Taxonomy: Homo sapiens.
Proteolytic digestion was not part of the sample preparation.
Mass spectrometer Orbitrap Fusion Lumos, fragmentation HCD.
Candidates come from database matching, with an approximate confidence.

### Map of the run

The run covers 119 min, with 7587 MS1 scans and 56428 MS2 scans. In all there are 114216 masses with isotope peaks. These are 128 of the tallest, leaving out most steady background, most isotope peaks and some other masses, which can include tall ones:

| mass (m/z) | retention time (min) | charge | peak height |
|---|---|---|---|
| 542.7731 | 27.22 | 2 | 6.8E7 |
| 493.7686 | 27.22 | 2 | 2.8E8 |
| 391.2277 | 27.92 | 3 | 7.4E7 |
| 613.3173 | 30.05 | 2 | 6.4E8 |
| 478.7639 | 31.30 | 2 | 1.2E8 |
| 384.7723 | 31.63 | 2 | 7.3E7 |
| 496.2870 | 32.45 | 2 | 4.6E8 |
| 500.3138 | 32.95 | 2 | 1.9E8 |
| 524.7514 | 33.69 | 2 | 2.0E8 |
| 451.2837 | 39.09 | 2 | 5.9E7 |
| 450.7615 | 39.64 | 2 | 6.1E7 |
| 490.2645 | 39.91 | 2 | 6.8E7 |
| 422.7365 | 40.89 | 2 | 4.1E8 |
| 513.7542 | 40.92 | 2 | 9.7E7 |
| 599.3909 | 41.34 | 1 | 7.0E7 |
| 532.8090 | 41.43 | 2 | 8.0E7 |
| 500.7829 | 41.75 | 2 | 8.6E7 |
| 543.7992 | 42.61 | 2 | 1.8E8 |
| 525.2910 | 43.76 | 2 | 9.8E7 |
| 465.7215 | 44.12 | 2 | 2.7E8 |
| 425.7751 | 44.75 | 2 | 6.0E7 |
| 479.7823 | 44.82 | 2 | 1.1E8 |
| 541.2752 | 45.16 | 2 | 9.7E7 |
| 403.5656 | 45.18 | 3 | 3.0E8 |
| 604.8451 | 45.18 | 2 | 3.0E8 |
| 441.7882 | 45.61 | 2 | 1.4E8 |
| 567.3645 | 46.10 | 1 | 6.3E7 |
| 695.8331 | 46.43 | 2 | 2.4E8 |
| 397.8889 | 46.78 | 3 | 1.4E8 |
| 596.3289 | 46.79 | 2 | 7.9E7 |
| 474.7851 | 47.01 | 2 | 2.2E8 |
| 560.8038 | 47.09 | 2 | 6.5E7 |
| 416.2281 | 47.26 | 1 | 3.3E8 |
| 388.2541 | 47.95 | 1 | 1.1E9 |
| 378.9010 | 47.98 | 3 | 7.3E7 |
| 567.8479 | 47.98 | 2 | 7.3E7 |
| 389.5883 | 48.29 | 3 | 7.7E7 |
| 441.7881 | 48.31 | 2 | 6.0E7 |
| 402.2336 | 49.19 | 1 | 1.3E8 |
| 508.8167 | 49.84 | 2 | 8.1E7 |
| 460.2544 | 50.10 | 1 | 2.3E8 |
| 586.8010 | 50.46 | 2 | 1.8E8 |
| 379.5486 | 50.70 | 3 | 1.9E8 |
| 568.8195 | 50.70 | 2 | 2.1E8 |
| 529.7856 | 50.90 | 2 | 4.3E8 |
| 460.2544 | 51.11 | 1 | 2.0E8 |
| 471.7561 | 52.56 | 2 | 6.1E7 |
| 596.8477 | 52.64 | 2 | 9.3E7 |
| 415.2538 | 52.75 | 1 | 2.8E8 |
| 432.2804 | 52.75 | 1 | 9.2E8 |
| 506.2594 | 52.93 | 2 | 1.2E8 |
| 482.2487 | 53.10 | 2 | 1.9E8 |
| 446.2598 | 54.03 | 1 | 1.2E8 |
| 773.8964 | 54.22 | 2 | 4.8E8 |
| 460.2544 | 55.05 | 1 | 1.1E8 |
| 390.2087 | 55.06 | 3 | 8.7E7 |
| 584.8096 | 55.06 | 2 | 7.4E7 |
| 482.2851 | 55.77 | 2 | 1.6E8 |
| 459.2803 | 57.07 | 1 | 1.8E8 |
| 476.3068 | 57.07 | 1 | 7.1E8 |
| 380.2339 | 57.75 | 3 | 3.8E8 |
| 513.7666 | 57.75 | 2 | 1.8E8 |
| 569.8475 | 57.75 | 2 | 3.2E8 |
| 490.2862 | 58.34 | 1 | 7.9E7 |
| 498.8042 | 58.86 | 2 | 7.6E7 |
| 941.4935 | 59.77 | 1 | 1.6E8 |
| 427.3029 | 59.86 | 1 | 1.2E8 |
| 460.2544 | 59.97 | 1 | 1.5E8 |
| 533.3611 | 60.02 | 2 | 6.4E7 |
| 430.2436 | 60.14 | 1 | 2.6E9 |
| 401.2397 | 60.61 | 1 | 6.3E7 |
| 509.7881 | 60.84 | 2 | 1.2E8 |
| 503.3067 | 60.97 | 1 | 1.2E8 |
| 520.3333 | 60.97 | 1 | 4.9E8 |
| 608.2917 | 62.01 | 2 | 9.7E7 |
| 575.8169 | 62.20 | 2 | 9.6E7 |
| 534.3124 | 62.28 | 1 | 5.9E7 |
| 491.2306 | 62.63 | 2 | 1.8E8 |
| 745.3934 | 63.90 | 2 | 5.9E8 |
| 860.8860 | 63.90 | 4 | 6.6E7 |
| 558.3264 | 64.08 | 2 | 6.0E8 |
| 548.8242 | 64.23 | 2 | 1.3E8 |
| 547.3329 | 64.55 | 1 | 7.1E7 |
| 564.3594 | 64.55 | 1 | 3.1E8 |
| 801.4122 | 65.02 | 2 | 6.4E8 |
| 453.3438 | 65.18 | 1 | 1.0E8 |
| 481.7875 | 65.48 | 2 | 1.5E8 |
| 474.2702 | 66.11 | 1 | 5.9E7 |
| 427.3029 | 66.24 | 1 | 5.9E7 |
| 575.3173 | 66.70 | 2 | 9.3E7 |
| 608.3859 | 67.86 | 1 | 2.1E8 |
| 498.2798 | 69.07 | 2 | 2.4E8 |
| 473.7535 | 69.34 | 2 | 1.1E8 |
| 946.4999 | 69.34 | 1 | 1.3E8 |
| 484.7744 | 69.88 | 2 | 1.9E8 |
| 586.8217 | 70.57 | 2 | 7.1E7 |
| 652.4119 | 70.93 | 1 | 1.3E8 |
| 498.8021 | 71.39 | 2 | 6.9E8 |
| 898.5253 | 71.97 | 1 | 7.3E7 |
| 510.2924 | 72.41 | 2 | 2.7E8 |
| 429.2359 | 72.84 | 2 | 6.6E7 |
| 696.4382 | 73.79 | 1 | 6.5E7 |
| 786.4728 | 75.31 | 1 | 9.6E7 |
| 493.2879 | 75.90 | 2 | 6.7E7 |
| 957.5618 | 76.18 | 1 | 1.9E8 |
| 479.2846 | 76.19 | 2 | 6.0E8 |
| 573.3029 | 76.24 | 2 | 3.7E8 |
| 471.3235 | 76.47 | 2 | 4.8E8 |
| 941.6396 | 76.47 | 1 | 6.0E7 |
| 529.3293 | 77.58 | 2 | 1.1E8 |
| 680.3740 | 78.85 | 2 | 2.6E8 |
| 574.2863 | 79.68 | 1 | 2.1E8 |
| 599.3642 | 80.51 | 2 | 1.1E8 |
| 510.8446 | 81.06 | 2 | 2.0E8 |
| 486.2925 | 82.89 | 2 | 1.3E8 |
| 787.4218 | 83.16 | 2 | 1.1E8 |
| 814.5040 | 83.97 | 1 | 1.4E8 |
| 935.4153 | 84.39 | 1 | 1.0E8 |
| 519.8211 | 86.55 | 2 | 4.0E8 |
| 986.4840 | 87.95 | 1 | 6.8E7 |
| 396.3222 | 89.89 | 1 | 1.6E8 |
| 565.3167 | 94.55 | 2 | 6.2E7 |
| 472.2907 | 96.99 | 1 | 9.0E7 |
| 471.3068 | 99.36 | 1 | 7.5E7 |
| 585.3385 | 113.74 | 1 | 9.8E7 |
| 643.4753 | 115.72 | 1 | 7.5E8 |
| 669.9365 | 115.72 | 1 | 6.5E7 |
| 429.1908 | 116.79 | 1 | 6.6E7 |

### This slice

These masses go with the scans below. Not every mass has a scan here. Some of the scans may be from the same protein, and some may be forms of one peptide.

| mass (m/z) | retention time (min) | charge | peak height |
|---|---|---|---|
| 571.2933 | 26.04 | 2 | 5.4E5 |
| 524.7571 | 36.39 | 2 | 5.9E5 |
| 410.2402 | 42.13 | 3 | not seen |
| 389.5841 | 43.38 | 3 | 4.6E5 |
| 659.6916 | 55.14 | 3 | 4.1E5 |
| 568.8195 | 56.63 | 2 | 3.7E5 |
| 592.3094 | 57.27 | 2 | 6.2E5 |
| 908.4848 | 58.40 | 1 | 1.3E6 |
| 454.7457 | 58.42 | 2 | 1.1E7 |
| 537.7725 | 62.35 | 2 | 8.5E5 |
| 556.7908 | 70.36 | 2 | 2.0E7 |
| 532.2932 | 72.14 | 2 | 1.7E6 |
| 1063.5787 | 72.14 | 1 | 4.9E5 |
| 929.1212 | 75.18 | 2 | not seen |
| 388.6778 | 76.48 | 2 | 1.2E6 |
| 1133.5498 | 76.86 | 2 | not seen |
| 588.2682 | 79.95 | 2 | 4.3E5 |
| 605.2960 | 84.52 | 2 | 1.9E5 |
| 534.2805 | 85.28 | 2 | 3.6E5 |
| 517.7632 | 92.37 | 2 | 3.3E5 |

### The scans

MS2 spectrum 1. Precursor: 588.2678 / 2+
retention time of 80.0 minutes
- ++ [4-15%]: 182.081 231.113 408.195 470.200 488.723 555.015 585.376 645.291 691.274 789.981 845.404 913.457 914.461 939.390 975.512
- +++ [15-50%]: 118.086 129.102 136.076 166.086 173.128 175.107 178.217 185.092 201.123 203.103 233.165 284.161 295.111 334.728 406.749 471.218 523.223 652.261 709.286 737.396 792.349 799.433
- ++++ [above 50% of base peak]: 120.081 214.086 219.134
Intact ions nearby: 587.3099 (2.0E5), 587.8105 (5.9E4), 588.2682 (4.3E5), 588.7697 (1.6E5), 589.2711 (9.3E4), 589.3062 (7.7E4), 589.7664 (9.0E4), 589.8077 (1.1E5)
Top hit: FM[+15.9949]LDEGFTTV
Assignment confidence: confident
Not ruled out: none
Protein: 2'-5'-oligoadenylate synthase-like protein (OASL, Q15646)
Annotated peaks: {"118.086": "y1", "219.134": "y2", "295.111": "b2", "408.195": "b3", "523.223": "b4", "652.261": "b5", "709.286": "b6", "201.123": "y2-H2O", "231.113": "b2-CH4SO", "645.291": "b6-CH4SO", "691.274": "b6-H2O", "939.390": "b8-H2O", "175.107": "int. TT-CO", "185.092": "int. TT-H2O", "203.103": "int. TT", "120.081": "imm. F"}

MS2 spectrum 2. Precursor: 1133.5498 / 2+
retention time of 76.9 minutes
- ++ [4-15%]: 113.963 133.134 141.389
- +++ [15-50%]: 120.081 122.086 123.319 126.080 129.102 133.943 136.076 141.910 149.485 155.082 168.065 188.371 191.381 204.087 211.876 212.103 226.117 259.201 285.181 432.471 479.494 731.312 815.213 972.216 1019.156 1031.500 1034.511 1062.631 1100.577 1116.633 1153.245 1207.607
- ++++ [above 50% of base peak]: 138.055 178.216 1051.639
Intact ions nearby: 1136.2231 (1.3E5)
Top hit: no reliable match

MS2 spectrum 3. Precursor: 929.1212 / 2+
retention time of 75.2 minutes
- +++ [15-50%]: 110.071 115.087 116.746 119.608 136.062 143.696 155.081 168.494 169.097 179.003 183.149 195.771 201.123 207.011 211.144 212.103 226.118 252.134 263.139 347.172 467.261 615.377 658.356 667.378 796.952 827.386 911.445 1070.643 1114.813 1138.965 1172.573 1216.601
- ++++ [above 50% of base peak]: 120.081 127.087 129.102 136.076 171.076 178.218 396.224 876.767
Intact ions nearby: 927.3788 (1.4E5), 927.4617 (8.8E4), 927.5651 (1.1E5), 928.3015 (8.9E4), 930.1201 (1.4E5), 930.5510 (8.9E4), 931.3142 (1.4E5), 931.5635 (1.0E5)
Top hit: no reliable match

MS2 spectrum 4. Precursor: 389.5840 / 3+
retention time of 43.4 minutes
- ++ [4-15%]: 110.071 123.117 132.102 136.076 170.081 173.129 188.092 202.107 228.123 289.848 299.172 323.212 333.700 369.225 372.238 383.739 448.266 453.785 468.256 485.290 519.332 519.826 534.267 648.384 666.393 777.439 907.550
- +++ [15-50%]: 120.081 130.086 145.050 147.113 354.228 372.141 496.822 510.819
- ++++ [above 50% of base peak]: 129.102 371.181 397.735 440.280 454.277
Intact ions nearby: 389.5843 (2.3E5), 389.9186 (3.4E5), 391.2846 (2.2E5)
Top hit: RVRVPEGLLK
Assignment confidence: probable
Not ruled out: none
Protein: Threonylcarbamoyl-AMP synthase (YRDC, Q86U90)
Annotated peaks: {"147.113": "y1", "369.225": "b6²⁺", "397.735": "b7²⁺", "907.550": "b8", "454.277": "b8²⁺", "510.819": "b9²⁺", "129.102": "y1-H2O", "130.086": "y1-NH3", "120.081": "b2-NH3²⁺", "777.439": "b7-NH3"}

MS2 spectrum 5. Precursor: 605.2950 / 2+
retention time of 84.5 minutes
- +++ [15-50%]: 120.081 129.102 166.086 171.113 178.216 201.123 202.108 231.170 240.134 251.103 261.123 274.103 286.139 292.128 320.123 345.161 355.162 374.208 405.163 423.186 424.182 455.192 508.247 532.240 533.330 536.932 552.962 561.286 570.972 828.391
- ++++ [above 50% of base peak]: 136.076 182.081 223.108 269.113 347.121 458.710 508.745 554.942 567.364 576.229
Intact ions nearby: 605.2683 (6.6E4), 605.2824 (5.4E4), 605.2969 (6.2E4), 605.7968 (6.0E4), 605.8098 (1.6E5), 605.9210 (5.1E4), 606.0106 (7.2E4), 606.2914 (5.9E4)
Top hit: YQYLPYISY
Assignment confidence: confident
Not ruled out: none
Protein: WD repeat-containing protein 81 (WDR81, Q562E7)
Annotated peaks: {"182.081": "y1", "269.113": "y2", "292.128": "b2", "455.192": "b3", "828.391": "b6", "251.103": "y2-H2O", "374.208": "int. YLP", "136.076": "imm. Y"}

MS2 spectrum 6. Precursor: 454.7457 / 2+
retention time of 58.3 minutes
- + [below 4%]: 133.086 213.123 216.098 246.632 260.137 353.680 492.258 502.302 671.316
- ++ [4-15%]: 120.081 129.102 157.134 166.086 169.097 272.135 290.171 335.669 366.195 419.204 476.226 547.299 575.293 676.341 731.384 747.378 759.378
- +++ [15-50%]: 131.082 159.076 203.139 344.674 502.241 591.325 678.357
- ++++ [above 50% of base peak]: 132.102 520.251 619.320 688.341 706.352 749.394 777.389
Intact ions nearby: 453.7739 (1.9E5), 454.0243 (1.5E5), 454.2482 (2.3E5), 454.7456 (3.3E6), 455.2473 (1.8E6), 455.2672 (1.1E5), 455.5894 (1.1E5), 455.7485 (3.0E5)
Top hit: RDFTVSAL
Assignment confidence: confident
Not ruled out: none
Protein: Eukaryotic initiation factor 4A-II (EIF4A2, Q14240)
Annotated peaks: {"132.102": "y1", "203.139": "y2", "290.171": "y3", "272.135": "b2", "419.204": "b3", "520.251": "b4", "619.320": "b5", "706.352": "b6", "353.680": "b6²⁺", "777.389": "b7", "502.241": "b4-H2O", "688.341": "b6-H2O", "344.674": "b6-H2O²⁺", "759.378": "b7-H2O", "492.258": "a4", "591.325": "a5", "678.357": "a6", "749.394": "a7", "131.082": "int. SA-CO", "159.076": "int. SA", "120.081": "imm. F"}

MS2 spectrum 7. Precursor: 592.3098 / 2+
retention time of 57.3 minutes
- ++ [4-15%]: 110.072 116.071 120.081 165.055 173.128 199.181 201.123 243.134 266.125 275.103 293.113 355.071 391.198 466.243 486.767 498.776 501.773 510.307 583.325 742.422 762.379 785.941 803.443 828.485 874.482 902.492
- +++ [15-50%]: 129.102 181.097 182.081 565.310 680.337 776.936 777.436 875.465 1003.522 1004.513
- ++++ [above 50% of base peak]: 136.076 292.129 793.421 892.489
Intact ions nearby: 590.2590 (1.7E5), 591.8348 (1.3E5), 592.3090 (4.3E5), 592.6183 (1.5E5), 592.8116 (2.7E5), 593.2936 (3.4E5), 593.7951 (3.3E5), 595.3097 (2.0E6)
Top hit: YQVLDVQRY
Assignment confidence: confident
Not ruled out: none
Protein: Beta-1,4-galactosyltransferase 1 (B4GALT1, P15291)
Annotated peaks: {"182.081": "y1", "466.243": "y3", "565.310": "y4", "680.337": "y5", "793.421": "y6", "892.489": "y7", "292.129": "b2", "391.198": "b3", "501.773": "b8²⁺", "874.482": "y7-H2O", "875.465": "y7-NH3", "1003.522": "y8-NH3", "275.103": "b2-NH3", "136.076": "imm. Y"}

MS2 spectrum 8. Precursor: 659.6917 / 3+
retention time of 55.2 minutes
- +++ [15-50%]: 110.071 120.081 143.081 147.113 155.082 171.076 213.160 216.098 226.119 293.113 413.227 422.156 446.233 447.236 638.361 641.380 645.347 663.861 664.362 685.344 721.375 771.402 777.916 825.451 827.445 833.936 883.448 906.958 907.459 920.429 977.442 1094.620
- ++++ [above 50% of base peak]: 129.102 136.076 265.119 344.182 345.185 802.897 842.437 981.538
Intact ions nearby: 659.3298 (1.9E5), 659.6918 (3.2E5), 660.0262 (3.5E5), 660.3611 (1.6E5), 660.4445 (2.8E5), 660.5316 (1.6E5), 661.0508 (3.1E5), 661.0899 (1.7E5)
Top hit: RAPM[+15.9949]VNPTLGVHEADLLK
Assignment confidence: probable
Not ruled out: none
Protein: NAD(P) transhydrogenase, mitochondrial (NNT, Q13423)
Annotated peaks: {"147.113": "y1", "825.451": "y7", "413.227": "y7²⁺", "981.538": "y9", "1094.620": "y10", "685.344": "b6", "883.448": "b8", "645.347": "b12²⁺", "802.897": "b15²⁺", "129.102": "y1-H2O", "907.459": "b17-NH3²⁺", "638.361": "p-CH4SO³⁺", "110.071": "imm. H"}

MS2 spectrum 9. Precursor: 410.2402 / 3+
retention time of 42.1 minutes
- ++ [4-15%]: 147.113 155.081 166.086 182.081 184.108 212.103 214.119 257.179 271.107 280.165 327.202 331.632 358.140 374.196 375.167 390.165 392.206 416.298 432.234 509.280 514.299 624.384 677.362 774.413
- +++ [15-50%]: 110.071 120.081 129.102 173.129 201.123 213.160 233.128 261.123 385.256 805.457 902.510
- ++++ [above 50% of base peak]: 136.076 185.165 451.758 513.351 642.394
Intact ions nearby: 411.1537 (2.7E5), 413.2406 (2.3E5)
Top hit: IVNPYEPIRK
Assignment confidence: confident
Not ruled out: none
Protein: 2'-5'-oligoadenylate synthase-like protein (OASL, Q15646)
Annotated peaks: {"147.113": "y1", "416.298": "y3", "513.351": "y4", "257.179": "y4²⁺", "642.394": "y5", "805.457": "y6", "902.510": "y7", "451.758": "y7²⁺", "213.160": "b2", "327.202": "b3", "129.102": "y1-H2O", "624.384": "y5-H2O", "185.165": "a2", "184.108": "int. NP-CO", "212.103": "int. NP", "214.119": "int. VN", "233.128": "int. PY-CO", "261.123": "int. PY", "375.167": "int. NPY", "390.165": "int. PYE", "136.076": "imm. Y"}

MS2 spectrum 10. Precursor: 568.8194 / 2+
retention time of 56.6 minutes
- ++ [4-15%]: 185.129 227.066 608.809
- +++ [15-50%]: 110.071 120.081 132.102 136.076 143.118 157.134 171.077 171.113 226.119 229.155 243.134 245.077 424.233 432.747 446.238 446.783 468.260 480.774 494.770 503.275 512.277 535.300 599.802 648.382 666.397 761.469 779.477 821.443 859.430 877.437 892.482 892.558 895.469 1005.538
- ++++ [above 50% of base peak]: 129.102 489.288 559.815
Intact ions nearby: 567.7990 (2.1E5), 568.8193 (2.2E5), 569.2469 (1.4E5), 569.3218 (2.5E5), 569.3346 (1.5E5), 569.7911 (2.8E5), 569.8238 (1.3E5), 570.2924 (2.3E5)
Top hit: EDLLRYSKL
Assignment confidence: confident
Not ruled out: none
Protein: Biglycan (BGN, P21810)
Annotated peaks: {"132.102": "y1", "666.397": "y5", "779.477": "y6", "892.558": "y7", "446.783": "y7²⁺", "245.077": "b2", "877.437": "b7", "1005.538": "b8", "503.275": "b8²⁺", "648.382": "y5-H2O", "761.469": "y6-H2O", "227.066": "b2-H2O", "859.430": "b7-H2O", "559.815": "p-H2O²⁺", "535.300": "int. RYSK", "136.076": "imm. Y"}

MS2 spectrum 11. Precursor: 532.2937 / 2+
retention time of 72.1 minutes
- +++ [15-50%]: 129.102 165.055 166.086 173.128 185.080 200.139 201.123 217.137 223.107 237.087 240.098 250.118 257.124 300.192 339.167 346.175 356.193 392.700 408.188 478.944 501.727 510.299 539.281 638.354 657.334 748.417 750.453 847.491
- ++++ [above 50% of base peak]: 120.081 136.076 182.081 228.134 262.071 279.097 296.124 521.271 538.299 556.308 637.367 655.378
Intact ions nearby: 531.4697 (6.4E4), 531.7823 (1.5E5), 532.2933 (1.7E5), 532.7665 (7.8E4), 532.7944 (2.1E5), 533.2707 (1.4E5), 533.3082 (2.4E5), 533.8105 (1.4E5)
Top hit: QQVSLVINY
Assignment confidence: confident
Not ruled out: none
Protein: Eukaryotic initiation factor 4A-II (EIF4A2, Q14240) (or a close relative)
Annotated peaks: {"182.081": "y1", "296.124": "y2", "257.124": "b2", "356.193": "b3", "556.308": "b5", "655.378": "b6", "279.097": "y2-NH3", "240.098": "b2-NH3", "339.167": "b3-NH3", "538.299": "b5-H2O", "539.281": "b5-NH3", "637.367": "b6-H2O", "638.354": "b6-NH3", "750.453": "b7-H2O", "173.128": "int. SL-CO", "200.139": "int. QV-CO", "201.123": "int. SL", "228.134": "int. QV", "300.192": "int. VSL", "136.076": "imm. Y"}

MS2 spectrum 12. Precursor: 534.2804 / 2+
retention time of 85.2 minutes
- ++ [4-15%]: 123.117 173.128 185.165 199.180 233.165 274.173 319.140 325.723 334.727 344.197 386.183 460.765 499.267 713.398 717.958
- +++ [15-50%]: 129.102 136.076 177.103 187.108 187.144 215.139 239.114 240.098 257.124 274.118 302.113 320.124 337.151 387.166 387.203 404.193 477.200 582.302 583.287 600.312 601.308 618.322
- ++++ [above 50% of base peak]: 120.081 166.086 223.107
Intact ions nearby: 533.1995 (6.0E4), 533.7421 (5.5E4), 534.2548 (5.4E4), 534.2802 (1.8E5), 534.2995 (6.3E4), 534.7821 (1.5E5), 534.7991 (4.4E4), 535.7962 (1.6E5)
Top hit: QQFLTINGF
Assignment confidence: confident
Not ruled out: none
Protein: Beta-1,4-galactosyltransferase 1 (B4GALT1, P15291)
Annotated peaks: {"166.086": "y1", "223.107": "y2", "337.151": "y3", "257.124": "b2", "404.193": "b3", "618.322": "b5", "319.140": "y3-H2O", "320.124": "y3-NH3", "239.114": "b2-H2O", "240.098": "b2-NH3", "386.183": "b3-H2O", "387.166": "b3-NH3", "499.267": "b4-H2O", "600.312": "b5-H2O", "713.398": "b6-H2O", "187.144": "int. LT-CO", "215.139": "int. LT", "120.081": "imm. F"}

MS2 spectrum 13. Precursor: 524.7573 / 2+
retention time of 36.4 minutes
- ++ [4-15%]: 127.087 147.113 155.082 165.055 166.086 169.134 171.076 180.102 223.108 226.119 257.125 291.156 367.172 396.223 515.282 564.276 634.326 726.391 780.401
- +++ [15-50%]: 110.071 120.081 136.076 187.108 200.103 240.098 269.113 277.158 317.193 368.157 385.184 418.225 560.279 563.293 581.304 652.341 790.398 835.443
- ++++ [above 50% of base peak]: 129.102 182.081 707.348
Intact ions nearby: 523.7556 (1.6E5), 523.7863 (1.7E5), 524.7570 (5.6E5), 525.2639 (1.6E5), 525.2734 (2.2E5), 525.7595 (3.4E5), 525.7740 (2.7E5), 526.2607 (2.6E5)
Top hit: QQQPVAQSY
Assignment confidence: confident
Not ruled out: none
Protein: LIM and SH3 domain protein 1 (LASP1, Q14847)
Annotated peaks: {"182.081": "y1", "269.113": "y2", "257.125": "b2", "385.184": "b3", "581.304": "b5", "652.341": "b6", "780.401": "b7", "240.098": "b2-NH3", "367.172": "b3-H2O", "368.157": "b3-NH3", "563.293": "b5-H2O", "564.276": "b5-NH3", "634.326": "b6-H2O", "396.223": "int. QPVA", "136.076": "imm. Y"}

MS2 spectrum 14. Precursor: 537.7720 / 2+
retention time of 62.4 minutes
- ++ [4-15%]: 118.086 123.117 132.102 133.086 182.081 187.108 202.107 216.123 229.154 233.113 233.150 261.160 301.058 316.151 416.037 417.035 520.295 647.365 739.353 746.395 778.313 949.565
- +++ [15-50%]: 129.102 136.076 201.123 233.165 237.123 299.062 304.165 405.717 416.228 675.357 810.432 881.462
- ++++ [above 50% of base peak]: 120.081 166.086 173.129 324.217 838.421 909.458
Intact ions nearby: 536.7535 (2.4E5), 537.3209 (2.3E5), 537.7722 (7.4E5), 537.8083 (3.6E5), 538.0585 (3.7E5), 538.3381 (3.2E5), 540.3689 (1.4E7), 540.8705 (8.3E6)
Top hit: VQRGSFYAF
Assignment confidence: probable
Not ruled out: none
Protein: Nucleoside diphosphate phosphatase ENTPD5 (ENTPD5, O75356)
Annotated peaks: {"166.086": "y1", "237.123": "y2", "675.357": "b6", "838.421": "b7", "909.458": "b8", "647.365": "a6", "881.462": "a8", "120.081": "imm. F", "136.076": "imm. Y"}

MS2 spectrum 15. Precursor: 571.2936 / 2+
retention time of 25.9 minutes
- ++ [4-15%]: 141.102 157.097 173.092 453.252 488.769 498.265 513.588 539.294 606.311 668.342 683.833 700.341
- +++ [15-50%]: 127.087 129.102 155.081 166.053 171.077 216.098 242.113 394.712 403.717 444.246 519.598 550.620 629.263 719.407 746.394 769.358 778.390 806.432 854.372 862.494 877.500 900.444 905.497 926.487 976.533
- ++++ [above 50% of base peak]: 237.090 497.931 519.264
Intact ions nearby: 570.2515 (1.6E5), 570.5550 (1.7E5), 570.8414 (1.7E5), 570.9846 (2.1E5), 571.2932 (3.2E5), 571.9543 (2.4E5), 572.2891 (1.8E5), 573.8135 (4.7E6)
Top hit: SQPRHISVAM[+15.9949]
Assignment confidence: confident
Not ruled out: none
Protein: Beta-1,4-galactosyltransferase 1 (B4GALT1, P15291)
Annotated peaks: {"166.053": "y1", "237.090": "y2", "926.487": "y8", "216.098": "b2", "606.311": "b5", "806.432": "b7", "403.717": "b7²⁺", "905.497": "b8", "453.252": "b8²⁺", "976.533": "b9", "488.769": "b9²⁺", "173.092": "y2-CH4SO", "862.494": "y8-CH4SO", "519.264": "y9-NH3²⁺", "394.712": "b7-H2O²⁺", "444.246": "b8-H2O²⁺", "877.500": "a8", "539.294": "p-CH4SO²⁺"}

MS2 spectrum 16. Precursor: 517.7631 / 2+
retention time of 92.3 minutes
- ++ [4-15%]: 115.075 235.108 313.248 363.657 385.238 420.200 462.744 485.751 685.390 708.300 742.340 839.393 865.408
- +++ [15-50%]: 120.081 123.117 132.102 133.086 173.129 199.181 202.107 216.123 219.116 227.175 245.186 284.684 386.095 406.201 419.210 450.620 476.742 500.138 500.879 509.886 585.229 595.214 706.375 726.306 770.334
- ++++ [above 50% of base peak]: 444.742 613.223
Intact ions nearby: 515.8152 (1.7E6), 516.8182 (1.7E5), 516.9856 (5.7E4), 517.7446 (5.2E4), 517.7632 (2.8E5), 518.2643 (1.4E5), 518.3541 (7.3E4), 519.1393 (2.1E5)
Top hit: no confident match

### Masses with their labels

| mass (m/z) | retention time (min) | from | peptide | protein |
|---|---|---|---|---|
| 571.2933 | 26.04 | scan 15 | SQPRHISVAM[+15.9949] | B4GALT1 |
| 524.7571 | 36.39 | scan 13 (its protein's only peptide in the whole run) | QQQPVAQSY | LASP1 (rests on one peptide) |
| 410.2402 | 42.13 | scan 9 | IVNPYEPIRK | OASL |
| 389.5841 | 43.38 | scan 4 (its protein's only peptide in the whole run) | RVRVPEGLLK | YRDC (rests on one peptide) |
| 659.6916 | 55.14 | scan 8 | RAPM[+15.9949]VNPTLGVHEADLLK | NNT |
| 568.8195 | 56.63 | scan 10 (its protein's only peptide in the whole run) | EDLLRYSKL | BGN (rests on one peptide) |
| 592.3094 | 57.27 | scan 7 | YQVLDVQRY | B4GALT1 |
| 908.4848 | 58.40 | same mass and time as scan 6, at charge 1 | RDFTVSAL | EIF4A2 |
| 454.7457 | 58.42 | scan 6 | RDFTVSAL | EIF4A2 |
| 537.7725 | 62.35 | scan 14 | VQRGSFYAF | ENTPD5 |
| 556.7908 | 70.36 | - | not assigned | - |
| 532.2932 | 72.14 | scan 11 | QQVSLVINY | EIF4A2 (or a close relative) |
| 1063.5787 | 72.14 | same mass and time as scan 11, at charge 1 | QQVSLVINY | EIF4A2 (or a close relative) |
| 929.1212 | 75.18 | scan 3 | not assigned | - |
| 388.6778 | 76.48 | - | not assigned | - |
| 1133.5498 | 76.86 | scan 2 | not assigned | - |
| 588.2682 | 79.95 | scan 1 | FM[+15.9949]LDEGFTTV | OASL |
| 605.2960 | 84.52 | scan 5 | YQYLPYISY | WDR81 |
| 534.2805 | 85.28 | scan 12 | QQFLTINGF | B4GALT1 |
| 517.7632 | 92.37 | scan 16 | not assigned | - |

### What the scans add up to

- Scans 1 and 9: 2 peptides of 2'-5'-oligoadenylate synthase-like protein (OASL, Q15646). These scans cover residues 254-263 and 369-378 of its 514 residues.
- Scans 6 and 11: 2 peptides of Eukaryotic initiation factor 4A-II (EIF4A2, Q14240). These scans cover residues 296-303 and 340-348 of its 407 residues. 1 of the peptides could also come from a close relative.
- Scans 7, 12 and 15: 3 peptides of Beta-1,4-galactosyltransferase 1 (B4GALT1, P15291). These scans cover residues 264-273, 295-303 and 376-384 of its 398 residues.